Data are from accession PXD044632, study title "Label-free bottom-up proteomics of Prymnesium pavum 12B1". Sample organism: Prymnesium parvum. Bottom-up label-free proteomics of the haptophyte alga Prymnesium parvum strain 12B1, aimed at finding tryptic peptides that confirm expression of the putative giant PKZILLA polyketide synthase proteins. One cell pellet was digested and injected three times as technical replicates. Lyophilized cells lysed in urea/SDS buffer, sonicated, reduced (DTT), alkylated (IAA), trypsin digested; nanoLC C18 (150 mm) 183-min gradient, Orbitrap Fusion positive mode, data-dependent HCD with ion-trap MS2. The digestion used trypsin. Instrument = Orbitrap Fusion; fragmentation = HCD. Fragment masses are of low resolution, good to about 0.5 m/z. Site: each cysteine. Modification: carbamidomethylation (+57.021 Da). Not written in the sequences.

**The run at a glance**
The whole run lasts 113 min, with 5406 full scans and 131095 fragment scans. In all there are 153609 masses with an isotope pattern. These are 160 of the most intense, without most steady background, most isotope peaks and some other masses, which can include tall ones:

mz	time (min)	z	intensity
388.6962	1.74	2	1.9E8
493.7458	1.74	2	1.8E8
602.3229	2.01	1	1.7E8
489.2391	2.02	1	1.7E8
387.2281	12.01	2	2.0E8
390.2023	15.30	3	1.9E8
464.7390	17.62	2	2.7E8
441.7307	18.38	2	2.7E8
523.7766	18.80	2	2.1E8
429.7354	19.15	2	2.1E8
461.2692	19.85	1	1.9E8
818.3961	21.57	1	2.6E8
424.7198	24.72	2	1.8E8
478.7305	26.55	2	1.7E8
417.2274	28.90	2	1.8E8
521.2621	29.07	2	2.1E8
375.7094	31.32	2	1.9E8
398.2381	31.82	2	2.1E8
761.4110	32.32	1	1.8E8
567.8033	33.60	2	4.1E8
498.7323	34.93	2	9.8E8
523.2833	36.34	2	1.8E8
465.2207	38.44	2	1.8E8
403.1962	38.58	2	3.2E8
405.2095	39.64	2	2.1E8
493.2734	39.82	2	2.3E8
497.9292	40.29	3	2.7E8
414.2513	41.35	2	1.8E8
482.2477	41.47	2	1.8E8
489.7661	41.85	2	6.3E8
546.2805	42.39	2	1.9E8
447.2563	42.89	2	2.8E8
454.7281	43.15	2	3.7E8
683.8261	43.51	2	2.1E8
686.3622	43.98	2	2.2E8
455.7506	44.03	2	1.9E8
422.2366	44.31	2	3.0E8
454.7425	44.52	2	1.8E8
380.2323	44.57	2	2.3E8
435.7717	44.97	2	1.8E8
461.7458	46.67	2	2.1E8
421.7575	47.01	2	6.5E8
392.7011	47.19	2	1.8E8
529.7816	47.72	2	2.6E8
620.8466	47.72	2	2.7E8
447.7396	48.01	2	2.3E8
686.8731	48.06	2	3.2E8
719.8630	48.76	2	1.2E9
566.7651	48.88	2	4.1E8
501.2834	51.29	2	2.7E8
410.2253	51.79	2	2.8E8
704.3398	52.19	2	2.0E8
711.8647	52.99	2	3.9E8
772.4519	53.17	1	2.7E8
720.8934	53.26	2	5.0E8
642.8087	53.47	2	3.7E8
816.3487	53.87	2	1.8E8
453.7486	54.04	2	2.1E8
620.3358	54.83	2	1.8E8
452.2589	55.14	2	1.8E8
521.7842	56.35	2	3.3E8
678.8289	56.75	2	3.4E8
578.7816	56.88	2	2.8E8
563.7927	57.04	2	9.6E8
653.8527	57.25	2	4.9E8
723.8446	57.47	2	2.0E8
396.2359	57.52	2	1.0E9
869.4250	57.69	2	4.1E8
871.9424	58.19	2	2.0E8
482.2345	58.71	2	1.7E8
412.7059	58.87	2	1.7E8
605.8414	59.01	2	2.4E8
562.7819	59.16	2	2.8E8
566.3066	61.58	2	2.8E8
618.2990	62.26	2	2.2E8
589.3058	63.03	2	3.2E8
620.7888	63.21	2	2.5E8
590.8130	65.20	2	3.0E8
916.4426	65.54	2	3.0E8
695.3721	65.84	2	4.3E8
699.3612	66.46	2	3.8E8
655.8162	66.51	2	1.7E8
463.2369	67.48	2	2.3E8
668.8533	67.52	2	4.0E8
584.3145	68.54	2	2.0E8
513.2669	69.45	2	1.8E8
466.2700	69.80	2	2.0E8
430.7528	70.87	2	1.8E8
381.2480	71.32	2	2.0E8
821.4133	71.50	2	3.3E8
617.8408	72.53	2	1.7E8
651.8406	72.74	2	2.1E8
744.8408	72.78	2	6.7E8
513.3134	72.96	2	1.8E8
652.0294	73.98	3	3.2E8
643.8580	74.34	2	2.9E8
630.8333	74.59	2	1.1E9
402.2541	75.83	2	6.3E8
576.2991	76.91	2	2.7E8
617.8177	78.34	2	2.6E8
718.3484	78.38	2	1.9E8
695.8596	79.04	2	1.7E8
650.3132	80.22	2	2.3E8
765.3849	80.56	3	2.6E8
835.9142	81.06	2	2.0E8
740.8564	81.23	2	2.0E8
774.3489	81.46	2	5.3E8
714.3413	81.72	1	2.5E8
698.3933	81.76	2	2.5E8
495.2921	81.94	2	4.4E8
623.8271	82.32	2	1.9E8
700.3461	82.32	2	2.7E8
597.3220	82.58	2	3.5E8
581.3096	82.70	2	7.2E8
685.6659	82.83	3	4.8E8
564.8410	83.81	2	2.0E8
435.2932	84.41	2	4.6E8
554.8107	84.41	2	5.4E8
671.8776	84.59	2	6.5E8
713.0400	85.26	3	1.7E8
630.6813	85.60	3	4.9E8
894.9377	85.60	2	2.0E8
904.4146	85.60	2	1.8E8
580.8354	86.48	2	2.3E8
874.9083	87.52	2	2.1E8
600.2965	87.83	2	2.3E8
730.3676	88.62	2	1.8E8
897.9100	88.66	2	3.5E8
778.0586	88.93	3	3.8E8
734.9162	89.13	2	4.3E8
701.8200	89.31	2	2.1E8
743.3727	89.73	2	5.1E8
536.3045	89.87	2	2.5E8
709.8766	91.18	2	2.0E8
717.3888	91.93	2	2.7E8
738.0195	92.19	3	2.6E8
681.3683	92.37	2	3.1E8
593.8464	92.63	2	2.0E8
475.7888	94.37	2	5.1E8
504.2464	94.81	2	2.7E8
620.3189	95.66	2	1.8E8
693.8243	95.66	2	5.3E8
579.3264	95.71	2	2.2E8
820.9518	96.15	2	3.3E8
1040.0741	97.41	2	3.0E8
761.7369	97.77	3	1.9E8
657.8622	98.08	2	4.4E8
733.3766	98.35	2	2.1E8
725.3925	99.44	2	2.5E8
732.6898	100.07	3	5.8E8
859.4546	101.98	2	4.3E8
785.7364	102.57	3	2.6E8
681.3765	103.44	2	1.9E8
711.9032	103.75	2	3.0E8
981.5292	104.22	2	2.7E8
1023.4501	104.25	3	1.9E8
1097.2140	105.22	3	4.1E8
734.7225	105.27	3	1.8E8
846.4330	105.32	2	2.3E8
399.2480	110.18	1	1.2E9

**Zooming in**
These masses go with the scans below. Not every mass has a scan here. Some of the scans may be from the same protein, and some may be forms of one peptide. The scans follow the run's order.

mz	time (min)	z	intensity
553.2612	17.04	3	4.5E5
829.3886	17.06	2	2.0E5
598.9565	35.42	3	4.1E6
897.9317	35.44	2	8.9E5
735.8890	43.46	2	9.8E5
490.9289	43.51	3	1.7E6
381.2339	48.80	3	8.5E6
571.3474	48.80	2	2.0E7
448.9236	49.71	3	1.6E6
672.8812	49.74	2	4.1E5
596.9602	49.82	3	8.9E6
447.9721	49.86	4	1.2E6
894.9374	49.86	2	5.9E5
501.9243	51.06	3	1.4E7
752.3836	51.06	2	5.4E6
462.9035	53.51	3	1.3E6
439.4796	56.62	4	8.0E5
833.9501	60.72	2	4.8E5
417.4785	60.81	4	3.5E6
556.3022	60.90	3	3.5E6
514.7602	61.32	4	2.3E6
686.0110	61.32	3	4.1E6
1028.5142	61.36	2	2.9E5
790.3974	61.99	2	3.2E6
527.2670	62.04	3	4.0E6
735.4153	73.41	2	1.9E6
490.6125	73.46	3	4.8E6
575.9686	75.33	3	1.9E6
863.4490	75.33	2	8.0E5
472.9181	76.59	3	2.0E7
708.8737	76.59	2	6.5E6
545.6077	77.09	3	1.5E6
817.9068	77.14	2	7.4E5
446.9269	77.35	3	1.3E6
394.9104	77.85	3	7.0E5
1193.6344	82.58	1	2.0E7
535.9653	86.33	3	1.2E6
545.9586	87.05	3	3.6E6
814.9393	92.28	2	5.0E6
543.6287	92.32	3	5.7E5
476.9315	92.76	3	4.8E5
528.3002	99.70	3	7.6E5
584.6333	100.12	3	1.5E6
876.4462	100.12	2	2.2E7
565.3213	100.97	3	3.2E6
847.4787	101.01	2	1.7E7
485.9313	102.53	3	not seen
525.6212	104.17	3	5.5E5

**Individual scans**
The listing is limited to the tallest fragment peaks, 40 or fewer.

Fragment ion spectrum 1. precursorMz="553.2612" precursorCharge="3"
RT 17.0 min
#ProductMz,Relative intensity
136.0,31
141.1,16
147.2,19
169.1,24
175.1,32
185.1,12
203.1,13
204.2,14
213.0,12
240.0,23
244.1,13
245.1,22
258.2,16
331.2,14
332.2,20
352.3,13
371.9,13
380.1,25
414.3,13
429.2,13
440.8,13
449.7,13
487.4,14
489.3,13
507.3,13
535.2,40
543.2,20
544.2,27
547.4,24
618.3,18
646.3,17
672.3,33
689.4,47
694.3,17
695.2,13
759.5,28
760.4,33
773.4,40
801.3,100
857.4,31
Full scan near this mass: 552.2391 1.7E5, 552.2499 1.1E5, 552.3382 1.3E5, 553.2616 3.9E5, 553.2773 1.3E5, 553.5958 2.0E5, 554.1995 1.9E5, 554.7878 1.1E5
Proposed sequence: GRAEEEEPAAASQGAGK (very high, 99%)
Fragment ions: 147.2 (y1+ +K), 204.2 (y2+ +G), 332.2 (y4+ +GA), 618.3 (y7+ +ASQ), 689.4 (y8+ +A), 760.4 (y9+ +A), 857.4 (y10+ +P), 429.2 (y10++), 414.3 (b4+), 543.2 (b5+ +E), 672.3 (b6+ +E), 801.3 (b7+ +E), 449.7 (b8++ +P), 371.9 (y9-H2O++), 440.8 (b8-H2O++)

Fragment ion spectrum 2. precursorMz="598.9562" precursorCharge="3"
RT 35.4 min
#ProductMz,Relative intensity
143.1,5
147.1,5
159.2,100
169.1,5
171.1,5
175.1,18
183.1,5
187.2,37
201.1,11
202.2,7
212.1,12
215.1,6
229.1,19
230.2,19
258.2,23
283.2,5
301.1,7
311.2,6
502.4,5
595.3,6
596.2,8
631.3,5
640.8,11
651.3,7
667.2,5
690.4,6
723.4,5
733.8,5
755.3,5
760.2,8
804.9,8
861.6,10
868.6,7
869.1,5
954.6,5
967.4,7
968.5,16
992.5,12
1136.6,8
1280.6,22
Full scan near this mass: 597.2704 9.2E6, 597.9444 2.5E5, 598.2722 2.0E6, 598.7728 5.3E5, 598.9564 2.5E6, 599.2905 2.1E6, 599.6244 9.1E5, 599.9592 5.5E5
Proposed sequence: SVAASVGSGSMTEEQAKR (very high, 99%)
Fragment ions: 175.1 (y1+ +R), 502.4 (y4+ +QAK), 631.3 (y5+ +E), 861.6 (y7+ +TE), 992.5 (y8+ +M), 1136.6 (y10+ +GS), 1280.6 (y12+ +GS), 640.8 (y12++), 690.4 (y13++ +V), 733.8 (y14++ +S), 804.9 (y16++ +AA), 187.2 (b2+ +SV), 258.2 (b3+ +A), 169.1 (b2-H2O+), 311.2 (b4-H2O+), 159.2 (a2+), 230.2 (a3+)

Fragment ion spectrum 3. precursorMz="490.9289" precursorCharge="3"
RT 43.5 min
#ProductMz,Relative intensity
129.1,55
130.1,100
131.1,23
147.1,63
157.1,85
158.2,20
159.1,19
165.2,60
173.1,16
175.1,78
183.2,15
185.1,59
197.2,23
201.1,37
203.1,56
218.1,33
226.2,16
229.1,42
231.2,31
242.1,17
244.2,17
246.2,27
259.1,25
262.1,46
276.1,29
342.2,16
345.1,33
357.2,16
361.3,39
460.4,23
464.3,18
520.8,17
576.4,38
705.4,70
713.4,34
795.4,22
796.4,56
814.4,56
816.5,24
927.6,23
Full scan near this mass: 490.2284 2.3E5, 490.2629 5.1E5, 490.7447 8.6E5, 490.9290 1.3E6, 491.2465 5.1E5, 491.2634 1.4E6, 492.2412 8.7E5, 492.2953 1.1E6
Proposed sequence: TTEVLLTHGDSVAK (very high, 99%)
Fragment ions: 147.1 (y1+ +K), 218.1 (y2+ +A), 576.4 (y6+), 713.4 (y7+ +H), 357.2 (y7++), 814.4 (y8+ +T), 927.6 (y9+ +L), 464.3 (y9++), 520.8 (y10++ +L), 203.1 (b2+ +TT), 129.1 (y1-H2O+), 185.1 (b2-H2O+), 175.1 (a2+)

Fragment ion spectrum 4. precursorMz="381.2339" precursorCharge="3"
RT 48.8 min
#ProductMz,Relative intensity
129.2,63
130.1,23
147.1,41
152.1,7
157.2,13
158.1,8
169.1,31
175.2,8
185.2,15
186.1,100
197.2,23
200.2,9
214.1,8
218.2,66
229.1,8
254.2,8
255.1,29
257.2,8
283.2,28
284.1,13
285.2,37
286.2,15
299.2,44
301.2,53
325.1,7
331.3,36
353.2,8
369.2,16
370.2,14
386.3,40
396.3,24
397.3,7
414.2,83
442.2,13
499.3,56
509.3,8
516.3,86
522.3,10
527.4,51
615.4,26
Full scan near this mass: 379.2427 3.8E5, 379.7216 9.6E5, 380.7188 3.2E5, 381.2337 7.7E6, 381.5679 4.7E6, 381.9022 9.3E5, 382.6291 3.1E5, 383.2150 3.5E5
Proposed sequence: DAKVVIGQAIK (high, 95%)
Fragment ions: 147.1 (y1+ +K), 331.3 (y3+ +AI), 516.3 (y5+ +GQ), 257.2 (b5++), 129.2 (y1-H2O+), 396.3 (b4-H2O+), 414.2 (b4+ or y8++), 442.2 (b9++ or y4-NH3+)

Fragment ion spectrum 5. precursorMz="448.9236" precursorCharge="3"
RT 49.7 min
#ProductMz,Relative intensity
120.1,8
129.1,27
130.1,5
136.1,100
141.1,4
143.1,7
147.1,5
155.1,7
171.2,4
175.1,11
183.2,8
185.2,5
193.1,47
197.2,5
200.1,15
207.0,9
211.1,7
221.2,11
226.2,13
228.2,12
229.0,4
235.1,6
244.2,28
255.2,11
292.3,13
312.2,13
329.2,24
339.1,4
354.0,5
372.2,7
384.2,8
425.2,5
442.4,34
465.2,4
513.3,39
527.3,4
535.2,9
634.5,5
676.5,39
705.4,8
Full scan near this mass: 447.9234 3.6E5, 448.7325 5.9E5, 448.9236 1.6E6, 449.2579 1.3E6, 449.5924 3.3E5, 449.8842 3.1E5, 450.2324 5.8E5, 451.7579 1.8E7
Proposed sequence: INLGNGAAVYKPK (very high, 99%)
Fragment ions: 147.1 (y1+ +K), 244.2 (y2+ +P), 372.2 (y3+ +K), 535.2 (y4+ +Y), 634.5 (y5+ +V), 705.4 (y6+ +A), 228.2 (b2+ +IN), 129.1 (y1-H2O+), 226.2 (y2-H2O+), 211.1 (b2-NH3+), 200.1 (a2+), 136.1 (Y immonium)

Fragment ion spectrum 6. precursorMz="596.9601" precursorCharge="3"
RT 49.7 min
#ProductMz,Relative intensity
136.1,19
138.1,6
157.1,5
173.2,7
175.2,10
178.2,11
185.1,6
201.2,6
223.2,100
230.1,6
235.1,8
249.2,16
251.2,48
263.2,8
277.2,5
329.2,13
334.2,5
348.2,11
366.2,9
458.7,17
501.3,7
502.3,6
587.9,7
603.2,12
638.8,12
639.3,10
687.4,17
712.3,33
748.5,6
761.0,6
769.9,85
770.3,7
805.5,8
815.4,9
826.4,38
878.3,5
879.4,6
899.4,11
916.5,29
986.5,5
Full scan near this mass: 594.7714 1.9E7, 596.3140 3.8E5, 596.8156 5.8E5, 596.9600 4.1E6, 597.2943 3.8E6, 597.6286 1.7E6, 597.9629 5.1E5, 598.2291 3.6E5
Proposed sequence: HIDFATTSPYGGGRPGR (very high, 99%)
Fragment ions: 175.2 (y1+ +R), 329.2 (y3+ +PG), 916.5 (y9+), 458.7 (y9++), 603.2 (y12++ +TTS), 638.8 (y13++ +A), 712.3 (y14++ +F), 769.9 (y15++ +D), 826.4 (y16++ +I), 251.2 (b2+ +HI), 366.2 (b3+ +D), 157.1 (y1-H2O+), 899.4 (y9-NH3+), 986.5 (y10-NH3+), 761.0 (y15-H2O++), 348.2 (b3-H2O+), 223.2 (a2+), 136.1 (Y immonium)

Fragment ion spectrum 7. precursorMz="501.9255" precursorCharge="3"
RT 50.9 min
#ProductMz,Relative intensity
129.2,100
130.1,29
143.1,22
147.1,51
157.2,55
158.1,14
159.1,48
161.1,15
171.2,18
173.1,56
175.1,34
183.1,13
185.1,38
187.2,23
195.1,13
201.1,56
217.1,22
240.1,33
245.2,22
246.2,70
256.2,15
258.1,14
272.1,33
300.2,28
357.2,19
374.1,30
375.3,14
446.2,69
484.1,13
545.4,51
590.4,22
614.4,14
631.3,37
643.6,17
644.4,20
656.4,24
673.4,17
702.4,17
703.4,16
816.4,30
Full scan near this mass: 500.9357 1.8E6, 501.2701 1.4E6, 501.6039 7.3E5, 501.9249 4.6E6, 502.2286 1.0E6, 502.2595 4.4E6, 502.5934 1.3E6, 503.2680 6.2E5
Proposed sequence: AEKPFEEQVAEVK (very high, 99%)
Fragment ions: 147.1 (y1+ +K), 246.2 (y2+ +V), 446.2 (y4+ +AE), 545.4 (y5+ +V), 673.4 (y6+ +Q), 201.1 (b2+ +AE), 702.4 (b6+), 129.2 (y1-H2O+), 357.2 (y3-H2O+), 656.4 (y6-NH3+), 183.1 (b2-H2O+), 173.1 (a2+)

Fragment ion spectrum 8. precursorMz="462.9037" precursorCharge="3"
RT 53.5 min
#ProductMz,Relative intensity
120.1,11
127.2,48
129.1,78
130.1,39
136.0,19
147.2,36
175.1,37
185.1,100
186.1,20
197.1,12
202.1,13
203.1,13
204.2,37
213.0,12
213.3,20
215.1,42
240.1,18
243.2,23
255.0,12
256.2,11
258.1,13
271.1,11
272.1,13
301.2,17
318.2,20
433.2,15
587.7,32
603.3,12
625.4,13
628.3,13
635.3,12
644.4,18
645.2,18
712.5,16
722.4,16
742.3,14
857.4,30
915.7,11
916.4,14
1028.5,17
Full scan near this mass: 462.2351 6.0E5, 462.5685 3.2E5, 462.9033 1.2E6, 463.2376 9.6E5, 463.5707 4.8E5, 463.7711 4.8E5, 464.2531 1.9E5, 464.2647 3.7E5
Proposed sequence: VLELMRPDDNGK (very high, 99%)
Fragment ions: 147.2 (y1+ +K), 204.2 (y2+ +G), 318.2 (y3+ +N), 433.2 (y4+ +D), 645.2 (y6+ +PD), 587.7 (y10++), 644.4 (y11++ +L), 213.3 (b2+ +VL), 742.3 (b6+), 129.1 (y1-H2O+), 301.2 (y3-NH3+), 628.3 (y6-NH3+), 1028.5 (y9-NH3+), 185.1 (a2+)

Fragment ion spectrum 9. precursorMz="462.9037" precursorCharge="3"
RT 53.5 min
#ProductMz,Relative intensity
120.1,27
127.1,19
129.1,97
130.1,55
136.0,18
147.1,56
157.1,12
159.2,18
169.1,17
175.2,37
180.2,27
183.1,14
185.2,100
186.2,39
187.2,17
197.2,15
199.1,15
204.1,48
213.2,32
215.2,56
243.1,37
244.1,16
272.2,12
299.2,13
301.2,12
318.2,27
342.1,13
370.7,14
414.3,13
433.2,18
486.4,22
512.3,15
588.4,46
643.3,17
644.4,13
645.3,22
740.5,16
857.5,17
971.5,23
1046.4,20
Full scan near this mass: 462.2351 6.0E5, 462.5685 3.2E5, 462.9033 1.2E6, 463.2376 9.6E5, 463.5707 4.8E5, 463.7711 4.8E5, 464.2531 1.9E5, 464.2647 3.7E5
The same precursor as scan 8 and at about the same time. Shared peaks include scan 8's b2+, y1+, y2+, y3+, y4+ and y6+.
Proposed sequence: VLELMRPDDNGK (very high, 99%)
Fragment ions: 147.1 (y1+ +K), 204.1 (y2+ +G), 318.2 (y3+ +N), 433.2 (y4+ +D), 645.3 (y6+ +PD), 213.2 (b2+ +VL), 342.1 (b3+ +E), 129.1 (y1-H2O+), 301.2 (y3-NH3+), 185.2 (a2+)

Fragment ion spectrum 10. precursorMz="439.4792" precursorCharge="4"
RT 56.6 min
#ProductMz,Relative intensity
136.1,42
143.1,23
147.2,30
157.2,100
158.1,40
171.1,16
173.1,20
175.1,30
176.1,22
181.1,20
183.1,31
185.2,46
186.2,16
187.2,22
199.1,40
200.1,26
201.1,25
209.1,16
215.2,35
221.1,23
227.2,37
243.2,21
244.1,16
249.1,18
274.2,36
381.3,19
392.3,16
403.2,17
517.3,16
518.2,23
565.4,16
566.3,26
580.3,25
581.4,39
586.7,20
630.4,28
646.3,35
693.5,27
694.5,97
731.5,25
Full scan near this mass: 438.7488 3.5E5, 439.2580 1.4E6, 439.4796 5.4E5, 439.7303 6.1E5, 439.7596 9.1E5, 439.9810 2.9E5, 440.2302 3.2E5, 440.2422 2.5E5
Proposed sequence: ILEPLQDYHKDEVR (very high, 98%)
Fragment ions: 175.1 (y1+ +R), 274.2 (y2+ +V), 403.2 (y3+ +E), 518.2 (y4+ +D), 646.3 (y5+ +K), 392.3 (y6++ +H), 227.2 (b2+ +IL), 566.3 (b5+ +EPL), 694.5 (b6+ +Q), 157.2 (y1-H2O+), 209.1 (b2-H2O+), 199.1 (a2+), 136.1 (Y immonium)

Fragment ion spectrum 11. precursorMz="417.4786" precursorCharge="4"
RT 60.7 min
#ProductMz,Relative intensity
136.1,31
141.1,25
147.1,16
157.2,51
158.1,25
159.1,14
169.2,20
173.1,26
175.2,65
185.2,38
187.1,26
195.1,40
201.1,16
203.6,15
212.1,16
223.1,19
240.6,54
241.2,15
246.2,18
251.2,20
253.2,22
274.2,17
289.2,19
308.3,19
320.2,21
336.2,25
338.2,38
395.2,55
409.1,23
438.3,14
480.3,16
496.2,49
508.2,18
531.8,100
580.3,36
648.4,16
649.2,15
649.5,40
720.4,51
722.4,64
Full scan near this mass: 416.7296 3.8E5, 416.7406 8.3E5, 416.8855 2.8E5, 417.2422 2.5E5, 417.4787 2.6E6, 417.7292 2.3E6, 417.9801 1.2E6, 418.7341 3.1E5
Proposed sequence: SLHGIPALRPSEYAR (very high, 99%)
Fragment ions: 175.2 (y1+ +R), 246.2 (y2+ +A), 409.1 (y3+ +Y), 722.4 (y6+ +PSE), 496.2 (y8++ +LR), 531.8 (y9++ +A), 580.3 (y10++ +P), 201.1 (b2+ +SL), 338.2 (b3+ +H), 395.2 (b4+ +G), 508.2 (b5+ +I), 157.2 (y1-H2O+), 320.2 (b3-H2O+), 173.1 (a2+), 480.3 (a5+), 136.1 (Y immonium)

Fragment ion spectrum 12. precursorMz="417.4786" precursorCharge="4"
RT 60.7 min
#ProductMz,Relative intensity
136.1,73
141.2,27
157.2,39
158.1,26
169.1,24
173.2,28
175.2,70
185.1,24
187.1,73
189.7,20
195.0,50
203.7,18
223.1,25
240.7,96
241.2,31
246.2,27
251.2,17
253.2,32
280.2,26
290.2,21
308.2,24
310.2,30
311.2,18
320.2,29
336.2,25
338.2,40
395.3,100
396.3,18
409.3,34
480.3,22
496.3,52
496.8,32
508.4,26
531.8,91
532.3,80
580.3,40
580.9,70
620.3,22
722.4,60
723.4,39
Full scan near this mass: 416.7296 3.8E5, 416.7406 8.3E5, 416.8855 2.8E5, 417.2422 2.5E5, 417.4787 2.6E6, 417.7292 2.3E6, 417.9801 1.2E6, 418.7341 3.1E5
The same precursor as scan 11 and at about the same time. Shared peaks include scan 11's b5+, y1+, y2+, y3+, y6+, y8++, y9++ and y10++.
Proposed sequence: SLHGIPALRPSEYAR (very high, 99%)
Fragment ions: 175.2 (y1+ +R), 246.2 (y2+ +A), 409.3 (y3+ +Y), 722.4 (y6+ +PSE), 496.3 (y8++ +LR), 531.8 (y9++ +A), 580.3 (y10++ +P), 338.2 (b3+ +SLH), 508.4 (b5+ +GI), 157.2 (y1-H2O+), 320.2 (b3-H2O+), 173.2 (a2+), 310.2 (a3+), 395.3 (b4+ or b8++), 136.1 (Y immonium)

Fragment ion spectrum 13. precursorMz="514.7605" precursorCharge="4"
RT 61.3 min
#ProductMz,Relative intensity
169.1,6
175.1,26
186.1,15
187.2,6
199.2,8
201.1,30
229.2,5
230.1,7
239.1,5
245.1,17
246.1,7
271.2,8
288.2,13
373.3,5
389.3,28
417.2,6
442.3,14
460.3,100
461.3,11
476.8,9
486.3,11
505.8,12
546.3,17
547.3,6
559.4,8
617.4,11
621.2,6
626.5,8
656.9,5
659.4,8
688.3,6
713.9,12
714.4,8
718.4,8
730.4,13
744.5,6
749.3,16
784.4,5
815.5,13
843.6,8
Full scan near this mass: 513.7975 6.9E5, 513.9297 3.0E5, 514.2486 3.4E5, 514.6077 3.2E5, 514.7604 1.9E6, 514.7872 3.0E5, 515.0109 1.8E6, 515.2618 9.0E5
Proposed sequence: DLKESDSDLTHANAVATIR (very high, 99%)
Fragment ions: 175.1 (y1+ +R), 288.2 (y2+ +I), 389.3 (y3+ +T), 460.3 (y4+ +A), 559.4 (y5+ +V), 744.5 (y7+ +NA), 815.5 (y8+ +A), 476.8 (y9++ +H), 229.2 (b2+ +DL), 486.3 (b4+ +KE), 688.3 (b6+ +SD), 621.2 (b11++), 656.9 (b12++ +A), 713.9 (b13++ +N), 749.3 (b14++ +A), 271.2 (y2-NH3+), 442.3 (y4-H2O+), 201.1 (a2+), 461.3 (y4+ 13C)

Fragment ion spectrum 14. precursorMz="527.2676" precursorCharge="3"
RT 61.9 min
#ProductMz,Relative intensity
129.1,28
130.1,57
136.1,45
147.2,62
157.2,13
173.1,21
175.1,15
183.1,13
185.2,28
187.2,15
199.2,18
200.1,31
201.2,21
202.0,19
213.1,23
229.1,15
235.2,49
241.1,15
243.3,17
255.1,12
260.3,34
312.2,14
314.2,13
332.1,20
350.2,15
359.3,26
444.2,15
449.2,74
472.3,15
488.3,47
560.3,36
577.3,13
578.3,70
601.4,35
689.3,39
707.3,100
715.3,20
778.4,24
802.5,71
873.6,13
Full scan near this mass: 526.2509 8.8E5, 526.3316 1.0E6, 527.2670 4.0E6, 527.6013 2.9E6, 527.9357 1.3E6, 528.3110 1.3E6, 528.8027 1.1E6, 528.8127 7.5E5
Proposed sequence: HPDVEEASNLEVIK (very high, 99%)
Fragment ions: 147.2 (y1+ +K), 260.3 (y2+ +I), 359.3 (y3+ +V), 488.3 (y4+ +E), 601.4 (y5+ +L), 802.5 (y7+ +SN), 873.6 (y8+ +A), 235.2 (b2+ +HP), 350.2 (b3+ +D), 449.2 (b4+ +V), 578.3 (b5+ +E), 707.3 (b6+ +E), 778.4 (b7+ +A), 129.1 (y1-H2O+), 130.1 (y1-NH3+), 243.3 (y2-NH3+), 332.1 (b3-H2O+), 560.3 (b5-H2O+)

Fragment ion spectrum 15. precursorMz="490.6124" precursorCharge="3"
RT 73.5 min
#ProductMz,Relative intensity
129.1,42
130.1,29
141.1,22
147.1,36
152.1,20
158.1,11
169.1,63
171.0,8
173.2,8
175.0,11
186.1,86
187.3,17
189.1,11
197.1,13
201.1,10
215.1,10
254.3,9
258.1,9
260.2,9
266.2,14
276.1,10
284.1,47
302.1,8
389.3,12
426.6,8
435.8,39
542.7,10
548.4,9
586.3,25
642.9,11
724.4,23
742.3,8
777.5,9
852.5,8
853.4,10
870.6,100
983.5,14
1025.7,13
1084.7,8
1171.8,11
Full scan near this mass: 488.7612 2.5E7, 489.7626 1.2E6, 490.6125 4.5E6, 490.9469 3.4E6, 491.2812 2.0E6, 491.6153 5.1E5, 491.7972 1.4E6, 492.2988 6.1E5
Proposed sequence: GQLSTLPLRDLEK (very high, 99%)
Fragment ions: 147.1 (y1+ +K), 276.1 (y2+ +E), 389.3 (y3+ +L), 870.6 (y7+), 435.8 (y7++), 983.5 (y8+ +L), 1084.7 (y9+ +T), 542.7 (y9++), 1171.8 (y10+ +S), 586.3 (y10++), 642.9 (y11++ +L), 186.1 (b2+ +GQ), 129.1 (y1-H2O+), 258.1 (y2-H2O+), 852.5 (y7-H2O+), 426.6 (y7-H2O++), 169.1 (b2-NH3+), 158.1 (a2+)

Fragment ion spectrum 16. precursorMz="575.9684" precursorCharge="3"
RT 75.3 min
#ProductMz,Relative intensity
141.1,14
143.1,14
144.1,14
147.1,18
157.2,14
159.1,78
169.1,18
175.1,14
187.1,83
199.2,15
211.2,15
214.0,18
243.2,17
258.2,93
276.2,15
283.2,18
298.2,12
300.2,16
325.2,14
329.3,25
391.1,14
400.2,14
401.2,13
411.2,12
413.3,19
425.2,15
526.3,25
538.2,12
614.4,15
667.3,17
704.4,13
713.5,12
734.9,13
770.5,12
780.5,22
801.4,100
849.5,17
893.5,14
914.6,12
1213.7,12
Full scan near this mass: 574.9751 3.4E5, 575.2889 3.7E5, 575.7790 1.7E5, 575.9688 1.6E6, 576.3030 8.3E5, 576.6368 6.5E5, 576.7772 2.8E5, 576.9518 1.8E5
Proposed sequence: DAAAALGNKLPAELDEK (very high, 99%)
Fragment ions: 147.1 (y1+ +K), 276.2 (y2+ +E), 391.1 (y3+ +D), 704.4 (y6+ +AEL), 801.4 (y7+ +P), 914.6 (y8+ +L), 1213.7 (y11+ +GNK), 734.9 (y14++ +AAL), 770.5 (y15++ +A), 187.1 (b2+ +DA), 258.2 (b3+ +A), 329.3 (b4+ +A), 400.2 (b5+ +A), 169.1 (b2-H2O+), 667.3 (b8-NH3+), 159.1 (a2+)

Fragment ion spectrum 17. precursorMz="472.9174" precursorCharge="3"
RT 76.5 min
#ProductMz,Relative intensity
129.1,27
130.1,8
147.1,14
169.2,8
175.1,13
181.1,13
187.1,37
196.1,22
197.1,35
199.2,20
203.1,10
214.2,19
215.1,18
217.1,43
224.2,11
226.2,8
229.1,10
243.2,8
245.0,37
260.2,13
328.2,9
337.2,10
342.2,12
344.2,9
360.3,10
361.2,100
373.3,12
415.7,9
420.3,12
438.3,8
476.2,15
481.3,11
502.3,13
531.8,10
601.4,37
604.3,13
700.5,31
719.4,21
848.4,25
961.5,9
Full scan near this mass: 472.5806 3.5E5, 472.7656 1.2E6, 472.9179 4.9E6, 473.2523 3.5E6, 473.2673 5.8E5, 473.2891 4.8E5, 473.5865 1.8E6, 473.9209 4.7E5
Proposed sequence: QLLTLEDKDWR (very high, 99%)
Fragment ions: 175.1 (y1+ +R), 361.2 (y2+ +W), 181.1 (y2++), 476.2 (y3+ +D), 604.3 (y4+ +K), 719.4 (y5+ +D), 360.3 (y5++), 848.4 (y6+ +E), 961.5 (y7+ +L), 481.3 (y7++), 531.8 (y8++ +T), 344.2 (y2-NH3+), 415.7 (y6-H2O++), 224.2 (b2-H2O+), 337.2 (b3-H2O+), 169.2 (b3-H2O++), 438.3 (b4-H2O+), 214.2 (a2+)

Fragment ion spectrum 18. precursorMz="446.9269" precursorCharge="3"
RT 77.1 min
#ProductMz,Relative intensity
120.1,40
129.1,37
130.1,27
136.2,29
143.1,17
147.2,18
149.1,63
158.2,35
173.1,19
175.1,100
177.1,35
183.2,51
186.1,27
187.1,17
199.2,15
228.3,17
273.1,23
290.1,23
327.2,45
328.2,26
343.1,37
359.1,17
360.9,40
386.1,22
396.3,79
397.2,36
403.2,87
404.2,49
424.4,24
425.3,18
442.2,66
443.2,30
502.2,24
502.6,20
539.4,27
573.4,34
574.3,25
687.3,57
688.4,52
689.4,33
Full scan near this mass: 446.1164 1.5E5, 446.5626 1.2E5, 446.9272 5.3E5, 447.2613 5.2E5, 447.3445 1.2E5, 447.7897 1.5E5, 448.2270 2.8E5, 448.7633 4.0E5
Proposed sequence: KVVDPINAVLDR (very high, 99%)
Fragment ions: 175.1 (y1+ +R), 290.1 (y2+ +D), 403.2 (y3+ +L), 502.2 (y4+ +V), 573.4 (y5+ +A), 687.3 (y6+ +N), 228.3 (b2+ +KV), 327.2 (b3+ +V), 442.2 (b4+ +D), 539.4 (b5+ +P), 273.1 (y2-NH3+), 386.1 (y3-NH3+)

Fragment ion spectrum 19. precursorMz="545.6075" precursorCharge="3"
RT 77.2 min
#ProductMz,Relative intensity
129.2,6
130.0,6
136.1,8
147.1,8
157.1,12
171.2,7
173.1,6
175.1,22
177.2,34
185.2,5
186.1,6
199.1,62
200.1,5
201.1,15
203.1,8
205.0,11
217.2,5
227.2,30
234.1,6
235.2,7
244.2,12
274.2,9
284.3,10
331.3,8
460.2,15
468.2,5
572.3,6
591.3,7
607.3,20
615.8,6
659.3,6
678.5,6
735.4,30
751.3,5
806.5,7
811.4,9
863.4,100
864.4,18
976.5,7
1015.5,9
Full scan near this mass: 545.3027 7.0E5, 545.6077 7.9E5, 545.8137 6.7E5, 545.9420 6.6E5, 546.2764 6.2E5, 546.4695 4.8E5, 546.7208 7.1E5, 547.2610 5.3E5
Proposed sequence: GFLSSQGFTEIHSPK (very high, 99%)
Fragment ions: 147.1 (y1+ +K), 244.2 (y2+ +P), 331.3 (y3+ +S), 468.2 (y4+ +H), 811.4 (y7+ +TEI), 1015.5 (y9+ +GF), 572.3 (y10++ +Q), 615.8 (y11++ +S), 205.0 (b2+ +GF), 203.1 (b4++ +LS), 227.2 (y2-NH3+), 177.2 (a2+), 607.3 (y11-NH3++ or y11-H2O++)

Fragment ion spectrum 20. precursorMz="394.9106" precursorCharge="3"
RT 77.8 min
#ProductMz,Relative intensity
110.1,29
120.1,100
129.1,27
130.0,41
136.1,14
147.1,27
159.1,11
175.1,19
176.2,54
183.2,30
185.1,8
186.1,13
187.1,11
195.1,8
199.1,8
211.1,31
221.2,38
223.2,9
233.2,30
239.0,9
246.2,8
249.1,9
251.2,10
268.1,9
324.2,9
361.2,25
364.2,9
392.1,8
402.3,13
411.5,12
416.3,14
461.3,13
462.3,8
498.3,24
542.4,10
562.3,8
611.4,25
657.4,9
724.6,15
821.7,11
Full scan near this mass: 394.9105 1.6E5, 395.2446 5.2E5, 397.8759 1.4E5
Proposed sequence: IFTPLLHTLK (very high, 99%)
Fragment ions: 147.1 (y1+ +K), 361.2 (y3+ +TL), 498.3 (y4+ +H), 611.4 (y5+ +L), 724.6 (y6+ +L), 821.7 (y7+ +P), 411.5 (y7++), 129.1 (y1-H2O+), 233.2 (a2+), 110.1 (H immonium), 120.1 (F immonium)

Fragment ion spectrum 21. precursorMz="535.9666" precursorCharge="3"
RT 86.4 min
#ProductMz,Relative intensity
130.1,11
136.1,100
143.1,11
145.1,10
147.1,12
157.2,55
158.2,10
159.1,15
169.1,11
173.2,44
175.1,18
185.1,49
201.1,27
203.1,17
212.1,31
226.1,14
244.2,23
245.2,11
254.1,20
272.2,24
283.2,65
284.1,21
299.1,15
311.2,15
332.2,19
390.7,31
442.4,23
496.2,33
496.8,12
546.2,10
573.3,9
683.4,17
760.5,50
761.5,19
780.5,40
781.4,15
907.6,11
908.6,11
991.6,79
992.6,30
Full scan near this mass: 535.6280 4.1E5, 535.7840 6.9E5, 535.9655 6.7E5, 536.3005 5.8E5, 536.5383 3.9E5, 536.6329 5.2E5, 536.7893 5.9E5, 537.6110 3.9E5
Proposed sequence: LASLMVPNPPKWPR (very high, 99%)
Fragment ions: 175.1 (y1+ +R), 683.4 (y5+), 780.5 (y6+ +P), 390.7 (y6++), 299.1 (y7+++ +N), 991.6 (y8+ +P), 496.2 (y8++), 546.2 (y9++ +V), 185.1 (b2+ +LA), 244.2 (a3+), 157.2 (a2+ or y1-H2O+), 254.1 (b3-H2O+ or y2-H2O+), 272.2 (y2+ or b3+), 159.1 (W immonium), 781.4 (y6+ 13C), 992.6 (y8+ 13C)

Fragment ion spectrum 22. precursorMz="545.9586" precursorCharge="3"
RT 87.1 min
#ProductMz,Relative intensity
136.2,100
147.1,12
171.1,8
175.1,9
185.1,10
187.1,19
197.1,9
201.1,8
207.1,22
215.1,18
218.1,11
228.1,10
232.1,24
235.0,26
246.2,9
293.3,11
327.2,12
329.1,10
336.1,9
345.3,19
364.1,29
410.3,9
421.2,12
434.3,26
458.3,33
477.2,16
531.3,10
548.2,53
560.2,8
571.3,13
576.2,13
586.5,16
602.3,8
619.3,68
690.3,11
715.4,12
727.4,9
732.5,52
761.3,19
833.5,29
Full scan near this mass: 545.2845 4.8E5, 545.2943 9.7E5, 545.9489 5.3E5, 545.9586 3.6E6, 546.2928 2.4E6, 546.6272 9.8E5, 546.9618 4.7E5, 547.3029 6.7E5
Proposed sequence: YAEIVNITLANGTTR (very high, 99%)
Fragment ions: 175.1 (y1+ +R), 434.3 (y4+ +GTT), 548.2 (y5+ +N), 619.3 (y6+ +A), 732.5 (y7+ +L), 833.5 (y8+ +T), 235.0 (b2+ +YA), 364.1 (b3+ +E), 477.2 (b4+ +I), 576.2 (b5+ +V), 690.3 (b6+ +N), 207.1 (a2+), 336.1 (a3+), 602.3 (y6-NH3+ or b11++), 136.2 (Y immonium)

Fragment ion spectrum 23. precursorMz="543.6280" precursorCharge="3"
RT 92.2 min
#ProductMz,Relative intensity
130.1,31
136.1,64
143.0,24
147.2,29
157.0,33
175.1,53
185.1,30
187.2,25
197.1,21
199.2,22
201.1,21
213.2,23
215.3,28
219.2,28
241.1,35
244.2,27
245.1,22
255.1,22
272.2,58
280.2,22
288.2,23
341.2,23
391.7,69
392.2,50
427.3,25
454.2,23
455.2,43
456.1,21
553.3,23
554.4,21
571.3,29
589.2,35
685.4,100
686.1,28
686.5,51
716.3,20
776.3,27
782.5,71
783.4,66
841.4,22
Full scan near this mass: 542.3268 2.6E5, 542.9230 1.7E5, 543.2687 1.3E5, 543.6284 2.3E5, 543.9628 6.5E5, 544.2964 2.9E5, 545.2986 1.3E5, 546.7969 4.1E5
Proposed sequence: QPVFVYIPPNGELR (high, 90%)
Fragment ions: 175.1 (y1+ +R), 288.2 (y2+ +L), 685.4 (y6+), 782.5 (y7+ +P), 391.7 (y7++), 571.3 (b5+), 157.0 (y1-H2O+), 454.2 (b4-H2O+), 553.3 (b5-H2O+), 716.3 (b6-H2O+), 136.1 (Y immonium)

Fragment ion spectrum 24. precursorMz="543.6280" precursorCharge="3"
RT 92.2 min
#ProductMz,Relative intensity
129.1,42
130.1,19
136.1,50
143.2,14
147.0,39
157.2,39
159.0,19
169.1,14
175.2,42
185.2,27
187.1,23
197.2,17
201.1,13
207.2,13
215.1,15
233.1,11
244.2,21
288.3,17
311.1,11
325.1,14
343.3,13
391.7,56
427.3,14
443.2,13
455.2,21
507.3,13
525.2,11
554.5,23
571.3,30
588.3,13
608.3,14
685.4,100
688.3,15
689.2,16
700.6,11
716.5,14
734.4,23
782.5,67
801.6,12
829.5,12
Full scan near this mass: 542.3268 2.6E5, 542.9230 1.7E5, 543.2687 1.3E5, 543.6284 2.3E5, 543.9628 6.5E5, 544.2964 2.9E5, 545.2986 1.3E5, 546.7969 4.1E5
Same precursor as scan 23 and at about the same time. Recurring here: that scan's b5+, y1+, y2+, y6+, y7+ and y7++.
Proposed sequence: QPVFVYIPPNGELR (very high, 99%)
Fragment ions: 175.2 (y1+ +R), 288.3 (y2+ +L), 588.3 (y5+ +NGE), 685.4 (y6+ +P), 343.3 (y6++), 782.5 (y7+ +P), 391.7 (y7++), 325.1 (b3+ +QPV), 571.3 (b5+ +FV), 734.4 (b6+ +Y), 157.2 (y1-H2O+), 455.2 (b4-NH3+), 716.5 (b6-H2O+), 136.1 (Y immonium)

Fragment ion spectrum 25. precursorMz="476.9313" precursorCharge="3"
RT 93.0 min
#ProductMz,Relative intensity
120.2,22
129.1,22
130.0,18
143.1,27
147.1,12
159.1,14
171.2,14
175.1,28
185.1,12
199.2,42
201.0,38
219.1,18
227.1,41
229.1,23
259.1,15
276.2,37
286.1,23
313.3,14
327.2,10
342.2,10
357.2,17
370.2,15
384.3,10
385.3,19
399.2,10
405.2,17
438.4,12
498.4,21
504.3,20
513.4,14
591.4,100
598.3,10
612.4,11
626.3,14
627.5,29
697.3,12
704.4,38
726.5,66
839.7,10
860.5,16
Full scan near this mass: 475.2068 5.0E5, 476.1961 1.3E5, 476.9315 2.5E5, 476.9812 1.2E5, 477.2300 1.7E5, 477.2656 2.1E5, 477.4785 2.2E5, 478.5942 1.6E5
Proposed sequence: LGGIPMGVISVETR (very high, 99%)
Fragment ions: 175.1 (y1+ +R), 276.2 (y2+ +T), 405.2 (y3+ +E), 504.3 (y4+ +V), 591.4 (y5+ +S), 704.4 (y6+ +I), 860.5 (y8+ +GV), 171.2 (b2+ +LG), 438.4 (b5+ +GIP), 626.3 (b7+ +MG), 143.1 (a2+)

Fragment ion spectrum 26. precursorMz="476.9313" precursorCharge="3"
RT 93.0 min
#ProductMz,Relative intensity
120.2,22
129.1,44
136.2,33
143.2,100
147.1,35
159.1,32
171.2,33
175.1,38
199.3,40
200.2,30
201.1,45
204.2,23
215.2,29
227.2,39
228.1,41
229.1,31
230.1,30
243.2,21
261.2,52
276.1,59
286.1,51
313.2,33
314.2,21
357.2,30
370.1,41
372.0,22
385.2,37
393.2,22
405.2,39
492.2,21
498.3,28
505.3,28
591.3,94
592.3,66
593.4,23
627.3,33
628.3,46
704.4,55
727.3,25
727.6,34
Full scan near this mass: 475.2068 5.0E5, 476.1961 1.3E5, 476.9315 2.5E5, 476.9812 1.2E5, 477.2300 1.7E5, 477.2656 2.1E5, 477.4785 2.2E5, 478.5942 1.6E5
Same precursor as scan 25 and at about the same time. Shared peaks include scan 25's y1+, y2+, y3+, y5+ and y6+.
Proposed sequence: LGGIPMGVISVETR (very high, 99%)
Fragment ions: 175.1 (y1+ +R), 276.1 (y2+ +T), 405.2 (y3+ +E), 591.3 (y5+ +SV), 704.4 (y6+ +I), 228.1 (b3+ +LGG), 628.3 (b13++), 393.2 (y7-H2O++), 143.2 (a2+), 171.2 (b2+ or b4++)

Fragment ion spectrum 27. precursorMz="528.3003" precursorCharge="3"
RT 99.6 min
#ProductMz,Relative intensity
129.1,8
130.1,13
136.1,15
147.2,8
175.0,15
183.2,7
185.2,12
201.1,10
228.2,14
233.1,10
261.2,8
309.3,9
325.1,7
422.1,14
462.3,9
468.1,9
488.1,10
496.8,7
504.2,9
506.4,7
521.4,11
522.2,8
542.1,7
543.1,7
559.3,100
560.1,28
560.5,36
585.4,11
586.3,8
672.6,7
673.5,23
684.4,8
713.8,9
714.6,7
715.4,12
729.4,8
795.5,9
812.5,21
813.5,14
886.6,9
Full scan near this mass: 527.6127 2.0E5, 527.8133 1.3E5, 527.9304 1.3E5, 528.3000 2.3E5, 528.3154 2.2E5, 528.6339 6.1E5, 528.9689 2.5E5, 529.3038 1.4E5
Proposed sequence: QVYPPINVLPSLSR (very high, 99%)
Fragment ions: 175.0 (y1+ +R), 462.3 (y4+ +SLS), 559.3 (y5+ +P), 672.6 (y6+ +L), 228.2 (b2+ +QV), 488.1 (b4+ +YP), 585.4 (b5+ +P), 812.5 (b7+ +IN), 136.1 (Y immonium), 560.1 (y5+ 13C), 813.5 (b7+ 13C)

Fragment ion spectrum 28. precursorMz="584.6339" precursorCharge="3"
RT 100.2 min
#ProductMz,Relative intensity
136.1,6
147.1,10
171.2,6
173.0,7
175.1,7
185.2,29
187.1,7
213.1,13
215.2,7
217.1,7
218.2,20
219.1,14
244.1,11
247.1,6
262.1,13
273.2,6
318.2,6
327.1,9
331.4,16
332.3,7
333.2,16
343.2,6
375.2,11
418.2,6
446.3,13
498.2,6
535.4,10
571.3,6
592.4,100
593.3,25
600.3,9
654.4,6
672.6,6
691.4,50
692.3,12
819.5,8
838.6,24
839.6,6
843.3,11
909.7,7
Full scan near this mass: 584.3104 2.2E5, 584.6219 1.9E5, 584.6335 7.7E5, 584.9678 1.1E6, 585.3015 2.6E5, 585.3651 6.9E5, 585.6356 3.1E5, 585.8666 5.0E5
Proposed sequence: LVDTNGAGDAFVGGFLAK (very high, 99%)
Fragment ions: 147.1 (y1+ +K), 218.2 (y2+ +A), 331.4 (y3+ +L), 535.4 (y5+ +GF), 592.4 (y6+ +G), 691.4 (y7+ +V), 838.6 (y8+ +F), 909.7 (y9+ +A), 213.1 (b2+ +LV), 600.3 (b6+), 843.3 (b9+ +AGD), 185.2 (a2+), 593.3 (y6+ 13C), 692.3 (y7+ 13C), 839.6 (y8+ 13C)

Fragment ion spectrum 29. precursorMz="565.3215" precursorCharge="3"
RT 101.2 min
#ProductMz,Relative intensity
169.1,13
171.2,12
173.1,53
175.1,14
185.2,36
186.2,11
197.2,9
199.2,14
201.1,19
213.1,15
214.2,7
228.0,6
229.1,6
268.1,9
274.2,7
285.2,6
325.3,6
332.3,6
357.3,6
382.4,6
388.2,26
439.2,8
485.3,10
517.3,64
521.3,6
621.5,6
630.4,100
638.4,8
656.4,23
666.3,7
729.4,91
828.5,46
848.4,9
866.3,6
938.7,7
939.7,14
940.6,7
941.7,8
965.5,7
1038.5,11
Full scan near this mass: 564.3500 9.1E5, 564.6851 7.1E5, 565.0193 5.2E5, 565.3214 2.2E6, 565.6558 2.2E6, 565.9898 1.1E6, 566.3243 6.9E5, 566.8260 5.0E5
Proposed sequence: TVQGVNGPLVVLENVR (very high, 99%)
Fragment ions: 175.1 (y1+ +R), 274.2 (y2+ +V), 388.2 (y3+ +N), 517.3 (y4+ +E), 630.4 (y5+ +L), 729.4 (y6+ +V), 828.5 (y7+ +V), 941.7 (y8+ +L), 1038.5 (y9+ +P), 201.1 (b2+ +TV), 485.3 (b5+ +QGV), 656.4 (b7+ +NG), 965.5 (b10+ +PLV), 638.4 (b7-H2O+), 848.4 (b9-H2O+), 173.1 (a2+)

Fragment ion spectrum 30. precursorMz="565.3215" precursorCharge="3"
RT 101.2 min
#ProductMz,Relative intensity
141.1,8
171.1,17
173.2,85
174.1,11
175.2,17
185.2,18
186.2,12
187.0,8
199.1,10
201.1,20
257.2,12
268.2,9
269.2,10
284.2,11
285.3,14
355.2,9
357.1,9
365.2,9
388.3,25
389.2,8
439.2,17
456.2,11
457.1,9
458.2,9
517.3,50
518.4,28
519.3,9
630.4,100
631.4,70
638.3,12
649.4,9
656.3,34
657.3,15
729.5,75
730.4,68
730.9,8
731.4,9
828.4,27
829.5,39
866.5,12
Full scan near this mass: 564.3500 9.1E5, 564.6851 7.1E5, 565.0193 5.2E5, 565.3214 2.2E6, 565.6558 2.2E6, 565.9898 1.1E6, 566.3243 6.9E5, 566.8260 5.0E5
Same precursor as scan 29 and at about the same time. Shared peaks include that scan's b2+, b7+, y1+, y3+, y4+, y5+, y6+ and y7+.
Proposed sequence: TVQGVNGPLVVLENVR (very high, 99%)
Fragment ions: 175.2 (y1+ +R), 388.3 (y3+ +NV), 517.3 (y4+ +E), 630.4 (y5+ +L), 729.5 (y6+ +V), 828.4 (y7+ +V), 201.1 (b2+ +TV), 656.3 (b7+), 866.5 (b9+ +PL), 257.2 (y2-NH3+), 638.3 (b7-H2O+), 173.2 (a2+), 389.2 (y3+ 13C), 657.3 (b7+ 13C)

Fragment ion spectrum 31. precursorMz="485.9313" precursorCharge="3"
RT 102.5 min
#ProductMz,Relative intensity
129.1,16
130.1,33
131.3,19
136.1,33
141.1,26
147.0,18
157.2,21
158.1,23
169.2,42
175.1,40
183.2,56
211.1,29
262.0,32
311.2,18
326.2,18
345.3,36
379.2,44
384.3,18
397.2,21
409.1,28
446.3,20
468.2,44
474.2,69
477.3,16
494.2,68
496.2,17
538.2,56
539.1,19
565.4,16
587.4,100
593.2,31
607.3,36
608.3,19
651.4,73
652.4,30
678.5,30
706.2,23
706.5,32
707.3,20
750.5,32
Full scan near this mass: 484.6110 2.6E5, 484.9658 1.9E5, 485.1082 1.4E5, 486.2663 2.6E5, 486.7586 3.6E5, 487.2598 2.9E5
Proposed sequence: LPPALDVVLEM(+15.99)SR (very high, 99%)
Fragment ions: 175.1 (y1+ +R), 262.0 (y2+ +S), 409.1 (y3+ +M(+15.99)), 538.2 (y4+ +E), 651.4 (y5+ +L), 326.2 (y5++), 750.5 (y6+ +V), 211.1 (b2+ +LP), 379.2 (b4+ +PA), 607.3 (b6+ +LD), 706.5 (b7+ +V), 158.1 (y1-NH3+), 183.2 (a2+), 539.1 (y4+ 13C), 608.3 (b6+ 13C), 652.4 (y5+ 13C)

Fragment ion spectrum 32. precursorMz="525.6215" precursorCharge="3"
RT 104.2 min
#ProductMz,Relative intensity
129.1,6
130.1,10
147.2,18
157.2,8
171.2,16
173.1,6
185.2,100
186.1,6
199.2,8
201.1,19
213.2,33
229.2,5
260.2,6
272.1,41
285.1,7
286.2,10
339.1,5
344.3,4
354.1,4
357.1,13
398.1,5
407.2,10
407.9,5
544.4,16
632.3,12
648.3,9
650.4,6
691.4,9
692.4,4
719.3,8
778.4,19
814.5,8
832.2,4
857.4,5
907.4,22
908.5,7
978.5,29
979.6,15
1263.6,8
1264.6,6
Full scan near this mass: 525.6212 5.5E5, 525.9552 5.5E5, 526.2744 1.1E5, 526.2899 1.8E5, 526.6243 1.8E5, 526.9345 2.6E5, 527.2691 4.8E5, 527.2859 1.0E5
Proposed sequence: IVVGDLAESFHFIK (very high, 99%)
Fragment ions: 147.2 (y1+ +K), 260.2 (y2+ +I), 407.2 (y3+ +F), 544.4 (y4+ +H), 691.4 (y5+ +F), 778.4 (y6+ +S), 907.4 (y7+ +E), 978.5 (y8+ +A), 1263.6 (y11+ +GDL), 632.3 (y11++), 213.2 (b2+ +IV), 129.1 (y1-H2O+), 130.1 (y1-NH3+), 650.4 (b7-H2O+), 185.2 (a2+), 692.4 (y5+ 13C), 908.5 (y7+ 13C), 979.6 (y8+ 13C), 1264.6 (y11+ 13C)

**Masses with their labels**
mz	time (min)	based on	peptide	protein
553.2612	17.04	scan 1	GRAEEEEPAAASQGAGK	Centrosomal protein of 19 kDa (A0AB34JI83)
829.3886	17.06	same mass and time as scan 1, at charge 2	GRAEEEEPAAASQGAGK	Centrosomal protein of 19 kDa (A0AB34JI83)
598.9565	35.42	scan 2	SVAASVGSGSMTEEQAKR	Uncharacterized protein (A0AB34IZA0)
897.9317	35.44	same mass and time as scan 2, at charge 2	SVAASVGSGSMTEEQAKR	Uncharacterized protein (A0AB34IZA0)
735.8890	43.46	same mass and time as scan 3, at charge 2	TTEVLLTHGDSVAK	GMP synthase (glutamine-hydrolyzing) (A0AB34K0I9)
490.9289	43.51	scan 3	TTEVLLTHGDSVAK	GMP synthase (glutamine-hydrolyzing) (A0AB34K0I9)
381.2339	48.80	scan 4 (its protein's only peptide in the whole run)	DAKVVIGQAIK	Uncharacterized protein (A0AB34J5M1) (rests on one peptide)
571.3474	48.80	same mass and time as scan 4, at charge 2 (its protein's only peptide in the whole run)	DAKVVIGQAIK	Uncharacterized protein (A0AB34J5M1) (rests on one peptide)
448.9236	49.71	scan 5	INLGNGAAVYKPK	Peptidyl-prolyl cis-trans isomerase (A0AB34J126)
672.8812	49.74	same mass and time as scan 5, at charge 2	INLGNGAAVYKPK	Peptidyl-prolyl cis-trans isomerase (A0AB34J126)
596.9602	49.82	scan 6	HIDFATTSPYGGGRPGR	40S ribosomal protein S9 (A0AB34J926)
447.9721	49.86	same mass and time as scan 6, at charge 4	HIDFATTSPYGGGRPGR	40S ribosomal protein S9 (A0AB34J926)
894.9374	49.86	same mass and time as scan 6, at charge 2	HIDFATTSPYGGGRPGR	40S ribosomal protein S9 (A0AB34J926)
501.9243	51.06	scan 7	AEKPFEEQVAEVK	Acetyl-CoA carboxylase (A0AB34IBJ9)
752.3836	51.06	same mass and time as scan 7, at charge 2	AEKPFEEQVAEVK	Acetyl-CoA carboxylase (A0AB34IBJ9)
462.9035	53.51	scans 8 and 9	VLELMRPDDNGK	DNA damage-binding protein 1 (A0AB34JEM3)
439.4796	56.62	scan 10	ILEPLQDYHKDEVR	GMP synthase (glutamine-hydrolyzing) (A0AB34K0I9)
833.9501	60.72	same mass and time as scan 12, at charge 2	SLHGIPALRPSEYAR	60S ribosomal protein L34 (A0AB34J077)
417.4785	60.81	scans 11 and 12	SLHGIPALRPSEYAR	60S ribosomal protein L34 (A0AB34J077)
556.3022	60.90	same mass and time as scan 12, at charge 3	SLHGIPALRPSEYAR	60S ribosomal protein L34 (A0AB34J077)
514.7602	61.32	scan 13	DLKESDSDLTHANAVATIR	Acetyl-CoA carboxylase (A0AB34IBJ9)
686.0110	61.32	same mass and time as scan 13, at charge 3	DLKESDSDLTHANAVATIR	Acetyl-CoA carboxylase (A0AB34IBJ9)
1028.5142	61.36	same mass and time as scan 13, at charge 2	DLKESDSDLTHANAVATIR	Acetyl-CoA carboxylase (A0AB34IBJ9)
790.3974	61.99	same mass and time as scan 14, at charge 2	HPDVEEASNLEVIK	Plectin/eS10 N-terminal domain-containing protein (A0AB34JRI6)
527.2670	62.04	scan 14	HPDVEEASNLEVIK	Plectin/eS10 N-terminal domain-containing protein (A0AB34JRI6)
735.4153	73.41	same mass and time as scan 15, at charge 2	GQLSTLPLRDLEK	Acetyl-CoA carboxylase (A0AB34IBJ9)
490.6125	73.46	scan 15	GQLSTLPLRDLEK	Acetyl-CoA carboxylase (A0AB34IBJ9)
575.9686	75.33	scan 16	DAAAALGNKLPAELDEK	Acetyl-CoA carboxylase (A0AB34IBJ9)
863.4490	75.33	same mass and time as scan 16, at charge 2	DAAAALGNKLPAELDEK	Acetyl-CoA carboxylase (A0AB34IBJ9)
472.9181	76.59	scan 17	QLLTLEDKDWR	40S ribosomal protein S9 (A0AB34J926)
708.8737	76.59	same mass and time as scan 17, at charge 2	QLLTLEDKDWR	40S ribosomal protein S9 (A0AB34J926)
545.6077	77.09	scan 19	GFLSSQGFTEIHSPK	aspartate--tRNA ligase (A0AB34K1K9)
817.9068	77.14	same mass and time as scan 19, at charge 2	GFLSSQGFTEIHSPK	aspartate--tRNA ligase (A0AB34K1K9)
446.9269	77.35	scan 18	KVVDPINAVLDR	Acetyl-CoA carboxylase (A0AB34IBJ9)
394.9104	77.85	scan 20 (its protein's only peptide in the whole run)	IFTPLLHTLK	Glucose-6-phosphate 1-dehydrogenase (A0AB34IJT8) (rests on one peptide)
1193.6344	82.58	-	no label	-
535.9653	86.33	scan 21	LASLMVPNPPKWPR	Acetyl-CoA carboxylase (A0AB34IBJ9)
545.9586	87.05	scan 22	YAEIVNITLANGTTR	Vacuolar proton pump subunit B (A0AB34JWJ6)
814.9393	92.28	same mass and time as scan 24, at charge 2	QPVFVYIPPNGELR	Acetyl-CoA carboxylase (A0AB34IBJ9)
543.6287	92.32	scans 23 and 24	QPVFVYIPPNGELR	Acetyl-CoA carboxylase (A0AB34IBJ9)
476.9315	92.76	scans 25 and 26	LGGIPMGVISVETR	Acetyl-CoA carboxylase (A0AB34IBJ9)
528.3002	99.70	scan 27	QVYPPINVLPSLSR	Vacuolar proton pump subunit B (A0AB34JWJ6)
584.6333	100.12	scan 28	LVDTNGAGDAFVGGFLAK	Adenosine kinase (A0AB34JEE0)
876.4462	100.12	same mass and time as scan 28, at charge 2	LVDTNGAGDAFVGGFLAK	Adenosine kinase (A0AB34JEE0)
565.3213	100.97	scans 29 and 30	TVQGVNGPLVVLENVR	Vacuolar proton pump subunit B (A0AB34JWJ6)
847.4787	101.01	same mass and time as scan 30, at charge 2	TVQGVNGPLVVLENVR	Vacuolar proton pump subunit B (A0AB34JWJ6)
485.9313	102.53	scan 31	LPPALDVVLEM(+15.99)SR	Acetyl-CoA carboxylase (A0AB34IBJ9)
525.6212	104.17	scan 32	IVVGDLAESFHFIK	DNA damage-binding protein 1 (A0AB34JEM3)

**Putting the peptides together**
- Scans 3 and 10: 2 peptides of GMP synthase (glutamine-hydrolyzing) (AB1Y20_015464, A0AB34K0I9). These scans cover residues 123-136 and 376-389 of its 614 residues.
- Scans 6 and 17: 2 peptides of 40S ribosomal protein S9 (AB1Y20_003902, A0AB34J926). These scans cover residues 60-70 and 157-173 of its 195 residues.
- Scans 7, 13, 15, 16, 18, 21, 23, 24, 25, 26 and 31: 9 peptides of Acetyl-CoA carboxylase (AB1Y20_014521, A0AB34IBJ9). These scans cover residues 625-637, 861-877, 926-937, 1027-1039, 1060-1072, 1229-1242, 1850-1863, 1949-1962 and 2106-2124 of its 2184 residues.
- Scans 8, 9 and 32: 2 peptides of DNA damage-binding protein 1 (AB1Y20_023502, A0AB34JEM3). These scans cover residues 37-48 and 986-999 of its 1202 residues.
- Scans 22, 27, 29 and 30: 3 peptides of Vacuolar proton pump subunit B (AB1Y20_020079, A0AB34JWJ6). These scans cover residues 24-39, 43-57 and 364-377 of its 485 residues.